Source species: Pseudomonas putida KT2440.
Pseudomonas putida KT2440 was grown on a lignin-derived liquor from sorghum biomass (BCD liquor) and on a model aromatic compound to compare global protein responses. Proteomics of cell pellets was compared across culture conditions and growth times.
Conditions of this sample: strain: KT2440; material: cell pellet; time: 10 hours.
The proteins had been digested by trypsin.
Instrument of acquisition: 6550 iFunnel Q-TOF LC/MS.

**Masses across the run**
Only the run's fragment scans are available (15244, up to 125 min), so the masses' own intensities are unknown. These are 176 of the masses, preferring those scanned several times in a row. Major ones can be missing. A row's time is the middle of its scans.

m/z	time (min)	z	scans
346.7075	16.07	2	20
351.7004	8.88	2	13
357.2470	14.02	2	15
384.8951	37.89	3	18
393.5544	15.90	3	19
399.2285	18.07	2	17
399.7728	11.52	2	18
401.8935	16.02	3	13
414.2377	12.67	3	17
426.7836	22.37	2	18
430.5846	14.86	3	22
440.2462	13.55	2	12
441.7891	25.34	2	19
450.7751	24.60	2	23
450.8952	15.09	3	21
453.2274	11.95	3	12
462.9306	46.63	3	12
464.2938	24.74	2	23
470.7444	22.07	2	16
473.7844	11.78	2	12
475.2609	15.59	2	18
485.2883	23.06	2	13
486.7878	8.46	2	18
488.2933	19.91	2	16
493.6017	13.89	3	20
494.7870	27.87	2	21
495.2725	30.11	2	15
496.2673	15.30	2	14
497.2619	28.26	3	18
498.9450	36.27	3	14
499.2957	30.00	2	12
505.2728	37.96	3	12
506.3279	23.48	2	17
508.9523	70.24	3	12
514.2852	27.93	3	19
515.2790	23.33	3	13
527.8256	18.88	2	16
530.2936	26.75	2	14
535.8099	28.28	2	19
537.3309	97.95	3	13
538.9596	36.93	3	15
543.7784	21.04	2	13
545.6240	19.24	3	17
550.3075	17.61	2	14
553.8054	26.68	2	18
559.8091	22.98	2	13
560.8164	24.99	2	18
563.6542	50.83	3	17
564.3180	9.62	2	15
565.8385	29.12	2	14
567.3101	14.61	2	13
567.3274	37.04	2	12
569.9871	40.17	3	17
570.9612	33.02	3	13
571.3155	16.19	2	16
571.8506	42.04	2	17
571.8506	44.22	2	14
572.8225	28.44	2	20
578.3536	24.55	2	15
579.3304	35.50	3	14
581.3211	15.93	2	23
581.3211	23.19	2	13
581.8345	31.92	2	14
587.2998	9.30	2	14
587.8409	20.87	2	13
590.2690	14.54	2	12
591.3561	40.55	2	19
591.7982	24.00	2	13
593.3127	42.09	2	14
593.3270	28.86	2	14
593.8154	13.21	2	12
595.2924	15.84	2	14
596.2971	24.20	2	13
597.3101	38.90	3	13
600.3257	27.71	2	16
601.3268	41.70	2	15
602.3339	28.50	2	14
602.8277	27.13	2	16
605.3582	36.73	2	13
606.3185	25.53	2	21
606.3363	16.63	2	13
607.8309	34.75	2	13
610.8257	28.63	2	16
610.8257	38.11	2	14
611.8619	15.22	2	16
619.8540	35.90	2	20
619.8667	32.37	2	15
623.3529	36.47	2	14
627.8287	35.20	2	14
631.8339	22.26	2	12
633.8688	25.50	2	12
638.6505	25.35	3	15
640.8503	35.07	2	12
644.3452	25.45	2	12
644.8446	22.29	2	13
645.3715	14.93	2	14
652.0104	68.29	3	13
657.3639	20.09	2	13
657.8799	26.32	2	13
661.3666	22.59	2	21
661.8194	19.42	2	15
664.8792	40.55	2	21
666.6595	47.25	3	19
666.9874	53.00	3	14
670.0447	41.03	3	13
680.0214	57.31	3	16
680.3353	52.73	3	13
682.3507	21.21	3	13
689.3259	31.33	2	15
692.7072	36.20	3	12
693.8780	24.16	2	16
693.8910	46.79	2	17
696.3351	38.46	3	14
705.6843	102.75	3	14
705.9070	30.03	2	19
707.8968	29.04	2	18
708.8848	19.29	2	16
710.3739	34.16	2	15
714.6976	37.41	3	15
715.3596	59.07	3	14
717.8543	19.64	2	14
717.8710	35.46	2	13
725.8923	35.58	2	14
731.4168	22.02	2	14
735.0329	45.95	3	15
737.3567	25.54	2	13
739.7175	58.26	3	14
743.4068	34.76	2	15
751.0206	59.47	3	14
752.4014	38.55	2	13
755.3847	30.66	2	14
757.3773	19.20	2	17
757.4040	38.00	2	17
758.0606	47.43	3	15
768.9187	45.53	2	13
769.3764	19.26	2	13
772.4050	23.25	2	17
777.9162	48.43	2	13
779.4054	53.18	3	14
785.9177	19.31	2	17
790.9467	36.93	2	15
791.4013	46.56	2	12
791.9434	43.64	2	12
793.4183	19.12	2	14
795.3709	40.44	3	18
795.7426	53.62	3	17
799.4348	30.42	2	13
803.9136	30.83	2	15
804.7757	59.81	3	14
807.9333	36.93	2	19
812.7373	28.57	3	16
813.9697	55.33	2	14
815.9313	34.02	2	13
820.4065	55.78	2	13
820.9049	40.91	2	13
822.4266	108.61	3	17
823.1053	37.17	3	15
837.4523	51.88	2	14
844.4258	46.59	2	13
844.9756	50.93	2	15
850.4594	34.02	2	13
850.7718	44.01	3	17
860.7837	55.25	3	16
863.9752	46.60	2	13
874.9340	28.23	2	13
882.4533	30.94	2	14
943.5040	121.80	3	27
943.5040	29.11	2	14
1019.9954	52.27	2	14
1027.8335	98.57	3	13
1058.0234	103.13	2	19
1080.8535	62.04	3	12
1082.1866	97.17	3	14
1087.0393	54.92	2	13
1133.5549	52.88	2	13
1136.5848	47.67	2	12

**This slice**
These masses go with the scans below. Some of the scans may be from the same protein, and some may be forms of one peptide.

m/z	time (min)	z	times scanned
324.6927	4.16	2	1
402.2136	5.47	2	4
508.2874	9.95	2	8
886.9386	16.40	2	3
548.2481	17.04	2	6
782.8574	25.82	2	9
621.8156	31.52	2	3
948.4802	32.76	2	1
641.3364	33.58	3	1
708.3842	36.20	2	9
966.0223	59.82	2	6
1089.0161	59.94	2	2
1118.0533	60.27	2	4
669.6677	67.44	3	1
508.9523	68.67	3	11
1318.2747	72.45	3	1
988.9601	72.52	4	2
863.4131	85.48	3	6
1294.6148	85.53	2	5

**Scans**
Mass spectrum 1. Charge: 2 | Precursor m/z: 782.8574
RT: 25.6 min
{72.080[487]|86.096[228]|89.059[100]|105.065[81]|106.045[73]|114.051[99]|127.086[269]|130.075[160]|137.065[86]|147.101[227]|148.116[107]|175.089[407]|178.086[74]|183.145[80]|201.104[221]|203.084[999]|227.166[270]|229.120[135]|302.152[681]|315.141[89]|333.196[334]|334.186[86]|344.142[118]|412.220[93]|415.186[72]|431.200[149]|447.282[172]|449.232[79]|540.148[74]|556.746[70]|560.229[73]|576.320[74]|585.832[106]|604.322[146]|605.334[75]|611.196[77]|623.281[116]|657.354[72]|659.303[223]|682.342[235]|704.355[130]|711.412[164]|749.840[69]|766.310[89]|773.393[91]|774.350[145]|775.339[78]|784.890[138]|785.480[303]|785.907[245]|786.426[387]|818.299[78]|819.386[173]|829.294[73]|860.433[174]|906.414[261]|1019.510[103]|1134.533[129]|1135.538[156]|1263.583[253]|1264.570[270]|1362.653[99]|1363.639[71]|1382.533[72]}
Ion assignments: 333.196 (y2+), 704.355 (y5+), 819.386 (y6+), 906.414 (y7+), 1019.510 (y8+), 1134.533 (y9+), 1263.583 (y10+), 1362.653 (y11+), 203.084 (b2+), 302.152 (b3+), 431.200 (b4+), 659.303 (b6+), 623.281 (y10-H2O++), 175.089 (a2+), 774.350 (prec-NH3++), 229.120 (int. VE), 344.142 (int. VED), 72.080 (imm V), 86.096 (imm L/I), 1135.538 (y9+ isotope)
Proposed sequence: AMVEDLSDEEIWK
Confidence: firm
Other possibilities: n/a

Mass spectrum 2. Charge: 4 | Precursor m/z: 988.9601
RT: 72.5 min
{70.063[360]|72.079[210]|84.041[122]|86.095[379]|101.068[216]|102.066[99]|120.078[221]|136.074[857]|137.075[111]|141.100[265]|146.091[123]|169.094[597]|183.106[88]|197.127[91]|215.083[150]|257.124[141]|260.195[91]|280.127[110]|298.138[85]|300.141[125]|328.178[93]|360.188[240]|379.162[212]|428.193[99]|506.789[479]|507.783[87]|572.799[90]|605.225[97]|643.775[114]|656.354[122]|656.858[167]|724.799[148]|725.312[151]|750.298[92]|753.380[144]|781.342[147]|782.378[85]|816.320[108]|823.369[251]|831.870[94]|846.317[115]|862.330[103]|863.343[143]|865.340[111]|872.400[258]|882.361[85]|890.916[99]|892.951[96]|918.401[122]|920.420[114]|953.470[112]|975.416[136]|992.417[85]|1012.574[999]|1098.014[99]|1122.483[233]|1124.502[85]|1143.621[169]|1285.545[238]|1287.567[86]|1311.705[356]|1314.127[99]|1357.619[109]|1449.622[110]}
Ion assignments: 260.195 (y2+), 1012.574 (y10+), 506.789 (y10++), 1143.621 (y11+), 1311.705 (y13+), 656.354 (y13++), 862.330 (b7+), 975.416 (b8+), 1122.483 (b9+), 1285.545 (b10+), 215.083 (b2-H2O+), 257.124 (int. QQ), 300.141 (int. PAM), 379.162 (int. SYQ), 72.079 (imm V), 86.095 (imm L/I), 136.074 (imm Y), 137.075 (imm Y isotope), 656.858 (y13++ isotope)
Proposed sequence: MTEEQQDIFYYITVMNESYQQPAMPAGVEEGIIK
Confidence: tentative
Other possibilities: n/a

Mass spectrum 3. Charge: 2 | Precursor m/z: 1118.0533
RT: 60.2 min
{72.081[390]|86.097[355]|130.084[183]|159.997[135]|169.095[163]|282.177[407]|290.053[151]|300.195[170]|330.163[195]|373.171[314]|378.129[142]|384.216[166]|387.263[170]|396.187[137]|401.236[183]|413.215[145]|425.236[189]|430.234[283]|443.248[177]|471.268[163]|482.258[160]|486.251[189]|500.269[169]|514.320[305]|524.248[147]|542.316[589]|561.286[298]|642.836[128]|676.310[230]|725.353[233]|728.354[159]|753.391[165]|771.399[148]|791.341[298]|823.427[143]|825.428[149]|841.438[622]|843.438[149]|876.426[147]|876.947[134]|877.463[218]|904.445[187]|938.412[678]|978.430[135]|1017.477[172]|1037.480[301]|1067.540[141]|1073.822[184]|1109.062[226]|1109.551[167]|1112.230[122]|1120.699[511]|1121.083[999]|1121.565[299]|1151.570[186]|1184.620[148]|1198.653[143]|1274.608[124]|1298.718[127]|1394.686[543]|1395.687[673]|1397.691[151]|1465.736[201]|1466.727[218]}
Ion assignments: 561.286 (y5+), 676.310 (y6+), 791.341 (y7+), 938.412 (y8+), 1037.480 (y9+), 1394.686 (y12+), 1465.736 (y13+), 300.195 (b3+), 542.316 (b5+), 841.438 (b9+), 1198.653 (b12+), 130.084 (y1-NH3+), 169.095 (b2-H2O+), 282.177 (b3-H2O+), 753.391 (b8-NH3+), 823.427 (b9-H2O+), 1067.540 (b11-H2O+), 1109.062 (prec-H2O++), 1109.551 (prec-NH3++), 378.129 (int. FDD), 443.248 (int. SLEL), 72.081 (imm V), 86.097 (imm L/I), 1395.687 (y12+ isotope), 1466.727 (y13+ isotope)
Proposed sequence: VSLELGGNAPFIVFDDADLDK
Confidence: good
Other possibilities: n/a

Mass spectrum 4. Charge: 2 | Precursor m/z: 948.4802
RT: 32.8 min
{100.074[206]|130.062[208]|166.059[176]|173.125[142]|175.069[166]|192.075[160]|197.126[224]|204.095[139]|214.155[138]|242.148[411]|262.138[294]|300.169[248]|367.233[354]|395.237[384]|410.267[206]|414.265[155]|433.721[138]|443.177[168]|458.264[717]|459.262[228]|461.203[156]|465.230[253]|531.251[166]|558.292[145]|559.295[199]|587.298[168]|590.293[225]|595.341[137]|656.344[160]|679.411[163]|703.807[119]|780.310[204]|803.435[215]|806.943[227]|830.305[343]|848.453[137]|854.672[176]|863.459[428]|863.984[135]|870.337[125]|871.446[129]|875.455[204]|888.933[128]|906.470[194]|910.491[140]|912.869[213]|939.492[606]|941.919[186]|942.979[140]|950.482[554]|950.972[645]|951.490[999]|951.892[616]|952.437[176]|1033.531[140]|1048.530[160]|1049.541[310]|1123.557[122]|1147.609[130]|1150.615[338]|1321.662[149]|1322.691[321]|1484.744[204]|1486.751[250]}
Ion assignments: 262.138 (y2+), 458.264 (y4+), 587.298 (y5+), 863.459 (y7+), 1048.530 (y9+), 1147.609 (y10+), 1321.662 (y12+), 1484.744 (y13+), 242.148 (b2+), 848.453 (b8+), 1033.531 (b10+), 875.455 (y16-H2O++), 395.237 (b4-NH3+), 558.292 (b5-NH3+), 214.155 (a2+), 939.492 (prec-H2O++)
Proposed sequence: QLGIYSSVGQLYEPVDK
Confidence: firm
Other possibilities: n/a

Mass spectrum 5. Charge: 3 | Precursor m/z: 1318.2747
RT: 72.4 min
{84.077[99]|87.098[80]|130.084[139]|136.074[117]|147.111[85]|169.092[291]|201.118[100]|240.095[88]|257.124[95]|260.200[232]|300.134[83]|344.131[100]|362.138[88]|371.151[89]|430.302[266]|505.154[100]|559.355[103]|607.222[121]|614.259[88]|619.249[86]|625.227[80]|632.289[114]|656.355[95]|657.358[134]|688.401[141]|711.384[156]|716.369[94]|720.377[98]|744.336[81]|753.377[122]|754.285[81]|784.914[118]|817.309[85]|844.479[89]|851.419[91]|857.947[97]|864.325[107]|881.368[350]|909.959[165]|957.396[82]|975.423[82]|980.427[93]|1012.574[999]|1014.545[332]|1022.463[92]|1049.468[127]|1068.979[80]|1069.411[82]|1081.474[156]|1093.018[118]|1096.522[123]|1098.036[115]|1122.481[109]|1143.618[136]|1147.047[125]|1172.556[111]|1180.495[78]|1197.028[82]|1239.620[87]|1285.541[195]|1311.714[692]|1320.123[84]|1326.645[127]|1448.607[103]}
Ion assignments: 147.111 (y1+), 260.200 (y2+), 430.302 (y4+), 559.355 (y5+), 688.401 (y6+), 844.479 (y8+), 1012.574 (y10+), 1143.618 (y11+), 1311.714 (y13+), 656.355 (y13++), 720.377 (y14++), 1096.522 (y20++), 362.138 (b3+), 619.249 (b5+), 975.423 (b8+), 1122.481 (b9+), 1285.541 (b10+), 1448.607 (b11+), 130.084 (y1-NH3+), 711.384 (y14-H2O++), 344.131 (b3-H2O+), 957.396 (b8-H2O+), 257.124 (int. QQ), 136.074 (imm Y)
Proposed sequence: MTEEQQDIFYYITVMNESYQQPAMPAGVEEGIIK
Confidence: firm
Other possibilities: n/a

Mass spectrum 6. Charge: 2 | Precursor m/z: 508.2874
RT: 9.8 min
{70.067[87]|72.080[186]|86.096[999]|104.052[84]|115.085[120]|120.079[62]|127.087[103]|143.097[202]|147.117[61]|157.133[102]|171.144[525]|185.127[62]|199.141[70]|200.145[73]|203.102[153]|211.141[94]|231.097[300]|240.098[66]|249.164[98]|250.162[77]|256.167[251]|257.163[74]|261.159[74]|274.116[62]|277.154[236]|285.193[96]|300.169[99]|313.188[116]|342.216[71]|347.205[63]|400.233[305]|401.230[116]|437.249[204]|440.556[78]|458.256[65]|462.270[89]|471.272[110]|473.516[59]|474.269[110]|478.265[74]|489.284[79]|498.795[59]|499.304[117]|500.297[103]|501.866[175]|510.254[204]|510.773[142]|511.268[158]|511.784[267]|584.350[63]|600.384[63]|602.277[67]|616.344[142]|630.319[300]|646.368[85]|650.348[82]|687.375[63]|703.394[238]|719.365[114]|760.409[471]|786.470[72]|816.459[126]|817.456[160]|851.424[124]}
Ion assignments: 400.233 (y3+), 499.304 (y4+), 646.368 (y5+), 703.394 (y6+), 760.409 (y7+), 437.249 (y8++), 256.167 (b3+), 313.188 (b4+), 616.344 (b7+), 115.085 (a2+), 285.193 (a4+), 70.067 (imm P), 72.080 (imm V), 86.096 (imm L/I), 120.079 (imm F)
Proposed sequence: AALGGFVPQR
Confidence: good
Other possibilities: n/a

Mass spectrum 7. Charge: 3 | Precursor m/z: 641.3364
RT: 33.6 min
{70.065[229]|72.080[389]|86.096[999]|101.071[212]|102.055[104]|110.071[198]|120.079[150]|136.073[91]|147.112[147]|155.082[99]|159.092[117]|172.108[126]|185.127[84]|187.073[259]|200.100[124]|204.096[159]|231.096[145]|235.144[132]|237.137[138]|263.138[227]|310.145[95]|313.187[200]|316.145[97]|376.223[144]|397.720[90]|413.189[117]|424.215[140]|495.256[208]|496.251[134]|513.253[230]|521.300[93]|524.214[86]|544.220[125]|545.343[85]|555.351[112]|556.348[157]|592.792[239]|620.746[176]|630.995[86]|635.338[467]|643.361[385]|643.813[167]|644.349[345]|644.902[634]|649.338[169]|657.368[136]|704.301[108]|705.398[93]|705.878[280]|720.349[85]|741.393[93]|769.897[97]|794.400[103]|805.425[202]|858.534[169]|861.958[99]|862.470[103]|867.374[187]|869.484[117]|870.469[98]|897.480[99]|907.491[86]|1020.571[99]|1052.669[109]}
Ion assignments: 657.368 (y7+), 397.720 (y8++), 592.792 (y12++), 649.338 (y13++), 705.878 (y14++), 741.393 (y15++), 805.425 (y16++), 861.958 (y17++), 897.480 (y18++), 200.100 (b2+), 313.187 (b3+), 424.215 (b4-NH3+), 495.256 (b5-NH3+), 101.071 (a1+), 172.108 (a2+), 635.338 (prec-H2O+++), 185.127 (int. AI), 187.073 (int. AD), 70.065 (imm P), 72.080 (imm V), 86.096 (imm L/I), 110.071 (imm H), 120.079 (imm F)
Proposed sequence: QAIQALLFGADHPAVTGGR
Confidence: good
Other possibilities: n/a

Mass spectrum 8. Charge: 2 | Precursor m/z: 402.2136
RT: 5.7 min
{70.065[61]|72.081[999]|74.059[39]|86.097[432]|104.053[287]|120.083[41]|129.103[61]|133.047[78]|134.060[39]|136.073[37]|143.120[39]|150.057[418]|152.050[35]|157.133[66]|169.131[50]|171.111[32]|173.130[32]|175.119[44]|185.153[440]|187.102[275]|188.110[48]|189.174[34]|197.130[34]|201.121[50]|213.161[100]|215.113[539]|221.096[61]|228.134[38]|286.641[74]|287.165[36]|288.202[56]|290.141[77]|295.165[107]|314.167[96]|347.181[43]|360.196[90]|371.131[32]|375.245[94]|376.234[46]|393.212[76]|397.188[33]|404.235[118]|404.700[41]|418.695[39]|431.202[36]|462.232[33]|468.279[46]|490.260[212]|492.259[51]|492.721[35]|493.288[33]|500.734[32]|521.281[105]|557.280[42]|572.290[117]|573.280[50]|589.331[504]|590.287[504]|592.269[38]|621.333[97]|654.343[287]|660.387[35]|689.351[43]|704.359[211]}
Ion assignments: 175.119 (y1+), 288.202 (y2+), 490.260 (y4+), 589.331 (y5+), 295.165 (y5++), 704.359 (y6+), 314.167 (b3+), 393.212 (prec-H2O++), 72.081 (imm V), 86.097 (imm L/I)
Proposed sequence: VDVDSLR
Confidence: good
Other possibilities: n/a

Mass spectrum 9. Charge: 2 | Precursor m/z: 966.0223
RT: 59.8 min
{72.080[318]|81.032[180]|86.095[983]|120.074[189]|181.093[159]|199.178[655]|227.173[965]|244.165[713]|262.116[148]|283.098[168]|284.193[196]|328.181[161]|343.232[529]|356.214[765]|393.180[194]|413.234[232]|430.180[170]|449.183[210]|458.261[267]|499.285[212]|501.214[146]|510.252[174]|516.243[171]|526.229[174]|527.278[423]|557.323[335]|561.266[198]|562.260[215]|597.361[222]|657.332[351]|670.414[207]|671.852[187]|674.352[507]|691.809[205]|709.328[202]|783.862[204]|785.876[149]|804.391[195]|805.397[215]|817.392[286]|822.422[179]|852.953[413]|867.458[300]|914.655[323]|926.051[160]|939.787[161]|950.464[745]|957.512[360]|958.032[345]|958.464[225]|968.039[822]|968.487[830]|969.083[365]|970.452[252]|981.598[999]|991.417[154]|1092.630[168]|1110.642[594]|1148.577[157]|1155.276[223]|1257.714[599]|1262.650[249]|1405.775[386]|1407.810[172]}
Ion assignments: 244.165 (y2+), 343.232 (y3+), 458.261 (y4+), 557.323 (y5+), 670.414 (y6+), 981.598 (y9+), 1110.642 (y10+), 1257.714 (y11+), 852.953 (y15++), 227.173 (b2+), 356.214 (b3+), 413.234 (b4+), 527.278 (b5+), 674.352 (b6+), 950.464 (b8+), 1148.577 (b10+), 1092.630 (y10-H2O+), 510.252 (b5-NH3+), 657.332 (b6-NH3+), 804.391 (b7-NH3+), 199.178 (a2+), 499.285 (a5+), 957.512 (prec-NH3++), 72.080 (imm V), 86.095 (imm L/I)
Proposed sequence: LIEGNFFEPTILVDVPK
Confidence: tentative
Other possibilities: IIEGNFFEPTILVDVPK (tentative)

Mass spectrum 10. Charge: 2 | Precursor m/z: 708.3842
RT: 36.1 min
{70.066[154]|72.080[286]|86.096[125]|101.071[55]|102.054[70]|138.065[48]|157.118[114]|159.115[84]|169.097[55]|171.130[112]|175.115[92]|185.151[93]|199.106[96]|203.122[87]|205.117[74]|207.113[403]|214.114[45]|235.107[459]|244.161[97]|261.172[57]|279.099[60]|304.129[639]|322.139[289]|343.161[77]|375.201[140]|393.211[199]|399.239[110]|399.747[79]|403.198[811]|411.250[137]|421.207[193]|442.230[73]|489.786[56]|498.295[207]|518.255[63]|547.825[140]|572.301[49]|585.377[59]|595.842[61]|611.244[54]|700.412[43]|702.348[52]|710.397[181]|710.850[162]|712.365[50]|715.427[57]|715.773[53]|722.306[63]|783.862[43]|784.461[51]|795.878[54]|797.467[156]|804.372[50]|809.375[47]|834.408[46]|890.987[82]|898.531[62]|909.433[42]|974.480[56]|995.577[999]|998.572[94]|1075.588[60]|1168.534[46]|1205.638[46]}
Ion assignments: 700.412 (y6+), 797.467 (y7+), 399.239 (y7++), 898.531 (y8+), 995.577 (y9+), 498.295 (y9++), 547.825 (y10++), 235.107 (b2+), 322.139 (b3+), 421.207 (b4+), 518.255 (b5+), 489.786 (y9-NH3++), 304.129 (b3-H2O+), 403.198 (b4-H2O+), 207.113 (a2+), 393.211 (a4+), 199.106 (int. PT), 70.066 (imm P), 72.080 (imm V), 86.096 (imm L/I), 102.054 (imm E)
Proposed sequence: SFSVPTPPLETLK
Confidence: firm
Other possibilities: n/a

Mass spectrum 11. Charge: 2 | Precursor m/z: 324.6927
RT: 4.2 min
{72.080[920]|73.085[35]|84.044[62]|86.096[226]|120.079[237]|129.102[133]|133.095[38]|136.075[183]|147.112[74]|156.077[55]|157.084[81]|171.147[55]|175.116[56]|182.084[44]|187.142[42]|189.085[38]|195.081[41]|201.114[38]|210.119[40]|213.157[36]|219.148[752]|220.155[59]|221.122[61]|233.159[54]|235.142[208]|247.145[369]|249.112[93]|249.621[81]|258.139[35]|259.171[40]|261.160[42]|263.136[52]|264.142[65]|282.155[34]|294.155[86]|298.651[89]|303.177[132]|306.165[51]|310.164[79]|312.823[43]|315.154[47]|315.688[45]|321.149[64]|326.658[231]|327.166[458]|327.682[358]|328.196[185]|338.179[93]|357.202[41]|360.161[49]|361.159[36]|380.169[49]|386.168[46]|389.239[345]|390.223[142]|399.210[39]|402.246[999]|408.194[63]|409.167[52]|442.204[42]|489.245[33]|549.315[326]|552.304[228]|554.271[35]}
Ion assignments: no ion series assigned
Proposed sequence: unidentified

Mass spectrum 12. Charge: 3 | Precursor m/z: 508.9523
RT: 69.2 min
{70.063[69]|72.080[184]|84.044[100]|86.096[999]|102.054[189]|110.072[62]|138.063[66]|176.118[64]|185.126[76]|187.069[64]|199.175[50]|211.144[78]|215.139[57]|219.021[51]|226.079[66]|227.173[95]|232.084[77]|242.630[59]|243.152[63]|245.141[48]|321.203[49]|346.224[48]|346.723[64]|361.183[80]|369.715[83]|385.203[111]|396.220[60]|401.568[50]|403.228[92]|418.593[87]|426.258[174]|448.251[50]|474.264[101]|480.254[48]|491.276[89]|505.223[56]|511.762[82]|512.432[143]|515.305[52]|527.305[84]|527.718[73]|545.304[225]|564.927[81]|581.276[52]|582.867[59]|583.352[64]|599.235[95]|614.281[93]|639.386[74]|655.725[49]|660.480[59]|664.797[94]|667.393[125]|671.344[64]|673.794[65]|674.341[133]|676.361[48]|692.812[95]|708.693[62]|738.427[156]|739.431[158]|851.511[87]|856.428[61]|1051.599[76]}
Ion assignments: 361.183 (y3+), 474.264 (y4+), 545.304 (y5+), 674.341 (y6+), 667.393 (b6+), 738.427 (b7+), 369.715 (b7++), 851.511 (b8+), 426.258 (b8++), 1051.599 (b10+), 72.080 (imm V), 84.044 (imm E-H2O), 86.096 (imm L/I), 102.054 (imm E), 110.072 (imm H)
Proposed sequence: HFVVLAALEALADR
Confidence: good
Other possibilities: n/a

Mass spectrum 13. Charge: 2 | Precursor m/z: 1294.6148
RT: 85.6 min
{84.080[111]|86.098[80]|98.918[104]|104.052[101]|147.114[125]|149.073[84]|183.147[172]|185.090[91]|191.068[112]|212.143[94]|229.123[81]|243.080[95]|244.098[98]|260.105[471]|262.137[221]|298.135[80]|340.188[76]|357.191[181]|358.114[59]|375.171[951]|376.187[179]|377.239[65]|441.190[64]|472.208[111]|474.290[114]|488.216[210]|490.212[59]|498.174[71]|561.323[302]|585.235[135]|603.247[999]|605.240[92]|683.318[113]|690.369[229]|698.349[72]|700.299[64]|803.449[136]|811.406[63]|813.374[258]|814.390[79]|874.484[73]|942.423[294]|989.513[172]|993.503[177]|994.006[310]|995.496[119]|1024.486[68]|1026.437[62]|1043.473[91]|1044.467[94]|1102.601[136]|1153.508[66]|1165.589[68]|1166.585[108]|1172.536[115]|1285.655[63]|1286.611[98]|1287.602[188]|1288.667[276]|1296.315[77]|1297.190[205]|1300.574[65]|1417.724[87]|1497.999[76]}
Ion assignments: 147.114 (y1+), 262.137 (y2+), 474.290 (y4+), 561.323 (y5+), 690.369 (y6+), 803.449 (y7+), 874.484 (y8+), 989.513 (y9+), 1102.601 (y10+), 1288.667 (y11+), 1417.724 (y12+), 993.503 (y17++), 260.105 (b2+), 488.216 (b4+), 603.247 (b5+), 700.299 (b6+), 813.374 (b7+), 942.423 (b8+), 1043.473 (b9+), 1300.574 (b11+), 243.080 (b2-NH3+), 585.235 (b5-H2O+), 1026.437 (b9-NH3+), 1153.508 (b10-H2O+), 340.188 (int. PIE), 84.080 (imm K-NH3), 86.098 (imm L/I), 104.052 (imm M), 994.006 (y17++ isotope), 1044.467 (b9+ isotope)
Proposed sequence: MQDLDPIETQEWLDALESVLDK
Confidence: firm
Other possibilities: n/a

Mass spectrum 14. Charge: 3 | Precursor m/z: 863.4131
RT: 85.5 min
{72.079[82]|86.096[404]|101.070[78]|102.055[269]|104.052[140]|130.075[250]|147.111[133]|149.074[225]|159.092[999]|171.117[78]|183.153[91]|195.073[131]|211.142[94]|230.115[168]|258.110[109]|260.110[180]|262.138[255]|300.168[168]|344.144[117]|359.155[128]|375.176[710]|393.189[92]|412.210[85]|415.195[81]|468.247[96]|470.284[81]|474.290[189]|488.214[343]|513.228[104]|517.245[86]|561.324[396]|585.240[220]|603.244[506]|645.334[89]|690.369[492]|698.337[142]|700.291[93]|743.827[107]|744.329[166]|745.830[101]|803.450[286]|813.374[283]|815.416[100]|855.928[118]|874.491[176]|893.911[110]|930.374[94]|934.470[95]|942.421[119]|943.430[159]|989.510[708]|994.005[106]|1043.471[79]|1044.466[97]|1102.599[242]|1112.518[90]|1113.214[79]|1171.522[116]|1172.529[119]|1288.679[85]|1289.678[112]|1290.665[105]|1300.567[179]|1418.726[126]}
The same neutral mass as scan 13, in a different charge state and at about the same time. Shared peaks include that scan's y4+, y5+, y6+, y7+, y8+, y9+, y10+ and y11+.
Ion assignments: 147.111 (y1+), 262.138 (y2+), 474.290 (y4+), 561.324 (y5+), 690.369 (y6+), 803.450 (y7+), 874.491 (y8+), 989.510 (y9+), 1102.599 (y10+), 1288.679 (y11+), 260.110 (b2+), 488.214 (b4+), 603.244 (b5+), 700.291 (b6+), 813.374 (b7+), 942.421 (b8+), 1043.471 (b9+), 1171.522 (b10+), 1300.567 (b11+), 815.416 (y14-NH3++), 585.240 (b5-H2O+), 211.142 (int. PI), 258.110 (int. QE), 300.168 (int. WL), 344.144 (int. DLD), 359.155 (int. ETQ), 415.195 (int. WLD), 698.337 (int. PIETQE), 72.079 (imm V), 86.096 (imm L/I), 101.070 (imm Q), 102.055 (imm E), 104.052 (imm M), 159.092 (imm W), 1044.466 (b9+ isotope), 1172.529 (b10+ isotope), 1289.678 (y11+ isotope)
Proposed sequence: MQDLDPIETQEWLDALESVLDK
Confidence: firm
Other possibilities: n/a

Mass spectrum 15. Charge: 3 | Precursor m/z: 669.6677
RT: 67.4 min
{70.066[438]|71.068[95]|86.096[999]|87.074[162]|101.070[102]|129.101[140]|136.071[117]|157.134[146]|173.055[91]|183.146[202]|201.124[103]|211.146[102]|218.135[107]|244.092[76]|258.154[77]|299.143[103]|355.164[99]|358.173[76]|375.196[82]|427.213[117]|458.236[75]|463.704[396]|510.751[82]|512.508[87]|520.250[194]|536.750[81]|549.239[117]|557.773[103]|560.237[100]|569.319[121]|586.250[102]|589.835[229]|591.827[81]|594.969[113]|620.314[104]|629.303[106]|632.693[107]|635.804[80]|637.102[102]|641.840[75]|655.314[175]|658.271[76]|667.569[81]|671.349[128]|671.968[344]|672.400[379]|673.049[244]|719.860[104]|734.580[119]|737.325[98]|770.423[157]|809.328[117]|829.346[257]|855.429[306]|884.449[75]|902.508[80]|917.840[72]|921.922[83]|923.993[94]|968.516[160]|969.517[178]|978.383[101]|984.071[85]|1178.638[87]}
Ion assignments: 655.314 (y5+), 855.429 (y7+), 968.516 (y8+), 1178.638 (y10+), 589.835 (y10++), 586.250 (b5+), 829.346 (b8+), 463.704 (b9++), 520.250 (b10++), 620.314 (b12++), 129.101 (y1-H2O+), 921.922 (b17-H2O++), 244.092 (int. AGD), 70.066 (imm P), 86.096 (imm L/I), 969.517 (y8+ isotope)
Proposed sequence: HVDAYAGDPILSLMETFK
Confidence: good
Other possibilities: n/a

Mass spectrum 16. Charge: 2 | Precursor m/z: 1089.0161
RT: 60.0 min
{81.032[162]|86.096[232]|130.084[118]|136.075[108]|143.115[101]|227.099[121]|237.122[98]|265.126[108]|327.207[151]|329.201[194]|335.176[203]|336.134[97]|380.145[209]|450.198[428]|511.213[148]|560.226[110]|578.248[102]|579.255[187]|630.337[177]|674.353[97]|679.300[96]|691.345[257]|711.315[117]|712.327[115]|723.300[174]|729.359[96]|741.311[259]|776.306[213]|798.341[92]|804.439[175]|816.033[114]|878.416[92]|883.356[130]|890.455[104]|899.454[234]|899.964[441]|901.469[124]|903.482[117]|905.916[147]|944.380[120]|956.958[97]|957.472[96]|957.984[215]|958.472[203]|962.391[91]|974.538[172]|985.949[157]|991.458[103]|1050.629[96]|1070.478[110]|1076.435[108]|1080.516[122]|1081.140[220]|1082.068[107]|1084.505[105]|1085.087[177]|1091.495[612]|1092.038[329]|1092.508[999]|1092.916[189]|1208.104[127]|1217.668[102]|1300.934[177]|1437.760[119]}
Ion assignments: 335.176 (y3+), 450.198 (y4+), 691.345 (y6+), 804.439 (y7+), 903.482 (y8+), 974.538 (y9+), 899.454 (y16++), 956.958 (y17++), 380.145 (b3+), 578.248 (b5+), 741.311 (b6+), 798.341 (b7+), 130.084 (y1-NH3+), 890.455 (y16-H2O++), 560.226 (b5-H2O+), 723.300 (b6-H2O+), 237.122 (a2+), 1080.516 (prec-NH3++), 86.096 (imm L/I), 136.075 (imm Y), 899.964 (y16++ isotope)
Proposed sequence: TYDPTYGYELAVIIQDGMK
Confidence: firm
Other possibilities: n/a

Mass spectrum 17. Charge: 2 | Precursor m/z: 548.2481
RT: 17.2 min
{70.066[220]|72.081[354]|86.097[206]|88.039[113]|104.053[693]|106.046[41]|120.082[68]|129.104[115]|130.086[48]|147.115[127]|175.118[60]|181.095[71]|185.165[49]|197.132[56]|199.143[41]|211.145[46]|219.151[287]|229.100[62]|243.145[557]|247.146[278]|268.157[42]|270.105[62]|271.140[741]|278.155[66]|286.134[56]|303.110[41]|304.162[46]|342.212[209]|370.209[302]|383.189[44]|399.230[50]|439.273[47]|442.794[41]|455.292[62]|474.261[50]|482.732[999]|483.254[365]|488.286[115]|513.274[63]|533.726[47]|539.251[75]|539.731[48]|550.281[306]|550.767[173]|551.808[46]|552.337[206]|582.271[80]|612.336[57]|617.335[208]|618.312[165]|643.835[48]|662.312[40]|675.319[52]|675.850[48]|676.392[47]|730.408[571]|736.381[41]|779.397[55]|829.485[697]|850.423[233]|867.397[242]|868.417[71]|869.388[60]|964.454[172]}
Ion assignments: 175.118 (y1+), 304.162 (y2+), 582.271 (y4+), 867.397 (y7+), 964.454 (y8+), 482.732 (y8++), 229.100 (b2+), 539.251 (prec-H2O++), 539.731 (prec-NH3++), 383.189 (int. PGDL), 70.066 (imm P), 86.097 (imm L/I), 88.039 (imm D), 104.053 (imm M), 120.082 (imm F)
Proposed sequence: MPGDLFMER
Confidence: good
Other possibilities: n/a

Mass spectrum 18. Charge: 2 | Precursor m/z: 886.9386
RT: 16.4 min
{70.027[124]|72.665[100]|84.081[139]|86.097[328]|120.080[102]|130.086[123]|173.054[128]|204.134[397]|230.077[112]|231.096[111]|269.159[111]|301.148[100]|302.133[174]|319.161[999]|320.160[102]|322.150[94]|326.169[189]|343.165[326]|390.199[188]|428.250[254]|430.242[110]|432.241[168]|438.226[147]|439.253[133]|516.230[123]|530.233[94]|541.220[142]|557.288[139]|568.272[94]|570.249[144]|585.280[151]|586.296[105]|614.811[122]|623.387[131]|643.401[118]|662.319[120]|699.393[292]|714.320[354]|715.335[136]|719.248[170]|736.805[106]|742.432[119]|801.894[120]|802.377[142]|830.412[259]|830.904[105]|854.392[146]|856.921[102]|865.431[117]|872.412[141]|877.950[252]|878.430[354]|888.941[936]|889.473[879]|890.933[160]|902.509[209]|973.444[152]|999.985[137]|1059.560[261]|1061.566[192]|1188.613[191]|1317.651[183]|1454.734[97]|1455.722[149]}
Ion assignments: 204.134 (y2+), 319.161 (y3+), 432.241 (y4+), 699.393 (y7+), 1059.560 (y11+), 1188.613 (y12+), 1317.651 (y13+), 801.894 (y16++), 830.412 (y17++), 343.165 (b4+), 585.280 (b6+), 714.320 (b7+), 872.412 (b9+), 973.444 (b10+), 1454.734 (b15+), 130.086 (y1-NH3+), 301.148 (y3-H2O+), 302.133 (y3-NH3+), 586.296 (y12-NH3++), 568.272 (b6-NH3+), 854.392 (b9-H2O+), 557.288 (a6+), 877.950 (prec-H2O++), 878.430 (prec-NH3++), 173.054 (int. GN[Deamidated]), 230.077 (int. GN[Deamidated]G), 439.253 (int. PLID), 84.081 (imm K-NH3), 86.097 (imm L/I)
Proposed sequence: IGN[Deamidated]GLEEGTTTGPLIDGK
Confidence: good
Other possibilities: n/a

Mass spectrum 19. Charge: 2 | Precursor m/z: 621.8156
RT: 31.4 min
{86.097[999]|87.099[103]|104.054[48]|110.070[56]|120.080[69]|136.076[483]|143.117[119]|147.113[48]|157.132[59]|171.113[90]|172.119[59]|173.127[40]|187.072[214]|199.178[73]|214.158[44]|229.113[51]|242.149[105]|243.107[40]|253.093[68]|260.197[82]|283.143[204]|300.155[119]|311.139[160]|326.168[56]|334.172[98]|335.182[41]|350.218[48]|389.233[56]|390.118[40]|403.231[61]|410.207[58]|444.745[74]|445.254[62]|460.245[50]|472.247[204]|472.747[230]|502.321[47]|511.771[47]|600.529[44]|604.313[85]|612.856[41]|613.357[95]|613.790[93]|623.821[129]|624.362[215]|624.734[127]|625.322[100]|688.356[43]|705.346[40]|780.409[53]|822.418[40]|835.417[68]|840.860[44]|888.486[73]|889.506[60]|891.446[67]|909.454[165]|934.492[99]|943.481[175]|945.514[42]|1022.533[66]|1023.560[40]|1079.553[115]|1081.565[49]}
Ion assignments: 147.113 (y1+), 260.197 (y2+), 389.233 (y3+), 502.321 (y4+), 780.409 (y6+), 909.454 (y7+), 1022.533 (y8+), 511.771 (y8++), 1079.553 (y9+), 334.172 (b3+), 891.446 (y7-H2O+), 300.155 (int. GIE), 86.097 (imm L/I), 136.076 (imm Y), 87.099 (imm L/I isotope)
Proposed sequence: YGIEDYLEIK
Confidence: good
Other possibilities: n/a

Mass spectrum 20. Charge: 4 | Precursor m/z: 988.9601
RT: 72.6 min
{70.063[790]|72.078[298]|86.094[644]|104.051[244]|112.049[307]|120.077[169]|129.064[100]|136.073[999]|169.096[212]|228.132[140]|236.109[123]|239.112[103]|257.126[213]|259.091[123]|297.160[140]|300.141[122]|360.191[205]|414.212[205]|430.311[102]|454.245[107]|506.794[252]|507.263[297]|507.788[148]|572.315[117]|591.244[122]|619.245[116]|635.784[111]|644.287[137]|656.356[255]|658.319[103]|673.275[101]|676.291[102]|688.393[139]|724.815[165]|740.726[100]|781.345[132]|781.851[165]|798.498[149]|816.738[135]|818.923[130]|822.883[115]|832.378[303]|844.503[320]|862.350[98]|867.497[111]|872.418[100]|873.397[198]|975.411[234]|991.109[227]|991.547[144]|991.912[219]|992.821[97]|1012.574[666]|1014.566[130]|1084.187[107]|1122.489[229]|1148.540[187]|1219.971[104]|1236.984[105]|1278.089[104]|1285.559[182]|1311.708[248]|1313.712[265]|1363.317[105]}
Same neutral mass as scan 5, in a different charge state and at about the same time. Recurring here: scan 5's b8+, b9+, b10+, y4+, y6+, y10+, y13+ and y13++.
Ion assignments: 430.311 (y4+), 688.393 (y6+), 1012.574 (y10+), 506.794 (y10++), 572.315 (y11++), 1311.708 (y13+), 656.356 (y13++), 619.245 (b5+), 975.411 (b8+), 1122.489 (b9+), 1285.559 (b10+), 257.126 (int. QQ), 297.160 (int. QPA), 300.141 (int. PAM), 104.051 (imm M), 136.073 (imm Y)
Proposed sequence: MTEEQQDIFYYITVMNESYQQPAMPAGVEEGIIK
Confidence: tentative
Other possibilities: n/a

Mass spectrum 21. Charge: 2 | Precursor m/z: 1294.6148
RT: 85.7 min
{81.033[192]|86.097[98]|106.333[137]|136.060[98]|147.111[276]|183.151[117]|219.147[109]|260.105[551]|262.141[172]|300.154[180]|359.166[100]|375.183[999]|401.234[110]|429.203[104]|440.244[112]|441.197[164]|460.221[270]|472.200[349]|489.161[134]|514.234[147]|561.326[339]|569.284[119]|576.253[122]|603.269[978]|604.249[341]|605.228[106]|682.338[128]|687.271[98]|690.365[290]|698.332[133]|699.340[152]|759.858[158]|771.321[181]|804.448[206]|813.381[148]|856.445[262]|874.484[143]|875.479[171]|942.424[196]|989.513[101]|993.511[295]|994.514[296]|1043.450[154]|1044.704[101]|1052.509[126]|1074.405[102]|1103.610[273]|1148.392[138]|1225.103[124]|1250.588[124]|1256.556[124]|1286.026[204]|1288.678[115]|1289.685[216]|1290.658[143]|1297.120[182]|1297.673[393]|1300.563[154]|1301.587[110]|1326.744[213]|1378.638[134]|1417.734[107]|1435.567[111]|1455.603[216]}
Same precursor as scan 13 and at about the same time. The peaks in common include that scan's y2+, y5+, y6+, y8+, y9+, y11+, y12+ and y17++.
Ion assignments: 147.111 (y1+), 262.141 (y2+), 561.326 (y5+), 690.365 (y6+), 874.484 (y8+), 989.513 (y9+), 1288.678 (y11+), 1417.734 (y12+), 993.511 (y17++), 260.105 (b2+), 813.381 (b7+), 942.424 (b8+), 1300.563 (b11+), 300.154 (int. LDA), 441.197 (int. DLDP), 472.200 (int. QDLD), 698.332 (int. PIETQE), 86.097 (imm L/I)
Proposed sequence: MQDLDPIETQEWLDALESVLDK
Confidence: firm
Other possibilities: n/a

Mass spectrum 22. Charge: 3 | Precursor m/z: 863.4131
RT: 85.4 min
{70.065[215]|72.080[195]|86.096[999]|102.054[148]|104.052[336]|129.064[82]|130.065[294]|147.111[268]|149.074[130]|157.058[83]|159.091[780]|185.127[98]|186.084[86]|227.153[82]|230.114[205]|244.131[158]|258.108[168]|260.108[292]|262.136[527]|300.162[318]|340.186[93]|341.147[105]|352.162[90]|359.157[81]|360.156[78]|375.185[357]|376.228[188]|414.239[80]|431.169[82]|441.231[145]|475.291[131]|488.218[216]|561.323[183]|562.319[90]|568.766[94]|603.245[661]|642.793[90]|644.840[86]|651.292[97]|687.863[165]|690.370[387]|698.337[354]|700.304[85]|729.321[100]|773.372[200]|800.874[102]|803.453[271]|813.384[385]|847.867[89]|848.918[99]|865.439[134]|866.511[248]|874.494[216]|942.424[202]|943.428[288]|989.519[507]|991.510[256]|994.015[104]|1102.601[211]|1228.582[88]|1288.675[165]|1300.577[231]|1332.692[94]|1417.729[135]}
Same precursor as scan 14 and at about the same time. Shared peaks include scan 14's y2+, y5+, y6+, y7+, y8+, y9+, y10+ and y11+.
Ion assignments: 147.111 (y1+), 262.136 (y2+), 561.323 (y5+), 690.370 (y6+), 803.453 (y7+), 874.494 (y8+), 989.519 (y9+), 1102.601 (y10+), 1288.675 (y11+), 644.840 (y11++), 1417.729 (y12+), 260.108 (b2+), 488.218 (b4+), 603.245 (b5+), 700.304 (b6+), 813.384 (b7+), 942.424 (b8+), 1300.577 (b11+), 244.131 (y2-H2O+), 230.114 (int. TQ), 258.108 (int. QE), 340.186 (int. PIE), 341.147 (int. ETQ-H2O), 359.157 (int. ETQ), 698.337 (int. PIETQE), 70.065 (imm P), 72.080 (imm V), 86.096 (imm L/I), 102.054 (imm E), 104.052 (imm M), 159.091 (imm W)
Proposed sequence: MQDLDPIETQEWLDALESVLDK
Confidence: firm
Other possibilities: n/a

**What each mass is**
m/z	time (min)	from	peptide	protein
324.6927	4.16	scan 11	no label	-
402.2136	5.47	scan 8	VDVDSLR	aceE
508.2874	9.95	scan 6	AALGGFVPQR	aceE
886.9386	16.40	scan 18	IGN[Deamidated]GLEEGTTTGPLIDGK	davD
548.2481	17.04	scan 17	MPGDLFMER	aceE
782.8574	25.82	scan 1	AMVEDLSDEEIWK	aceE
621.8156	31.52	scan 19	YGIEDYLEIK	davD (or a close relative)
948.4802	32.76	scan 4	QLGIYSSVGQLYEPVDK	aceE
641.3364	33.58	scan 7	QAIQALLFGADHPAVTGGR	amaC
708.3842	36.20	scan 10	SFSVPTPPLETLK	aceE
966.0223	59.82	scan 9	LIEGNFFEPTILVDVPK (I or L uncertain)	davD
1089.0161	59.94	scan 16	TYDPTYGYELAVIIQDGMK	aceE
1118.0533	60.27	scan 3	VSLELGGNAPFIVFDDADLDK	davD
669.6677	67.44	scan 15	HVDAYAGDPILSLMETFK	amaC
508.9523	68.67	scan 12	HFVVLAALEALADR	aceE
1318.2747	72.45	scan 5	MTEEQQDIFYYITVMNESYQQPAMPAGVEEGIIK	aceE
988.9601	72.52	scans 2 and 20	MTEEQQDIFYYITVMNESYQQPAMPAGVEEGIIK (uncertain)	aceE, if the peptide is right
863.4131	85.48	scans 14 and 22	MQDLDPIETQEWLDALESVLDK	aceE
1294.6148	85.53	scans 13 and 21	MQDLDPIETQEWLDALESVLDK	aceE

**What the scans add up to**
- Scans 1, 4, 5, 6, 8, 10, 12, 13, 14, 16, 17, 21 and 22: 10 peptides of Pyruvate dehydrogenase E1 component (aceE, Q88QZ5). These scans cover residues 1-22, 66-74, 340-352, 405-411, 449-458, 462-474, 527-543, 650-668, 670-703 and 841-854 of its 881 residues. Scans 2 and 20 may belong here too.
- Scans 3, 9, 18 and 19: 4 peptides of Glutarate-semialdehyde dehydrogenase (davD, Q88RC0). These scans cover residues 252-272, 318-335, 360-376 and 465-474 of its 480 residues. 1 of the peptides could also come from a close relative.
- Scans 7 and 15: 2 peptides of Aminotransferase (amaC, Q88GX7). These scans cover residues 4-21 and 77-95 of its 398 residues.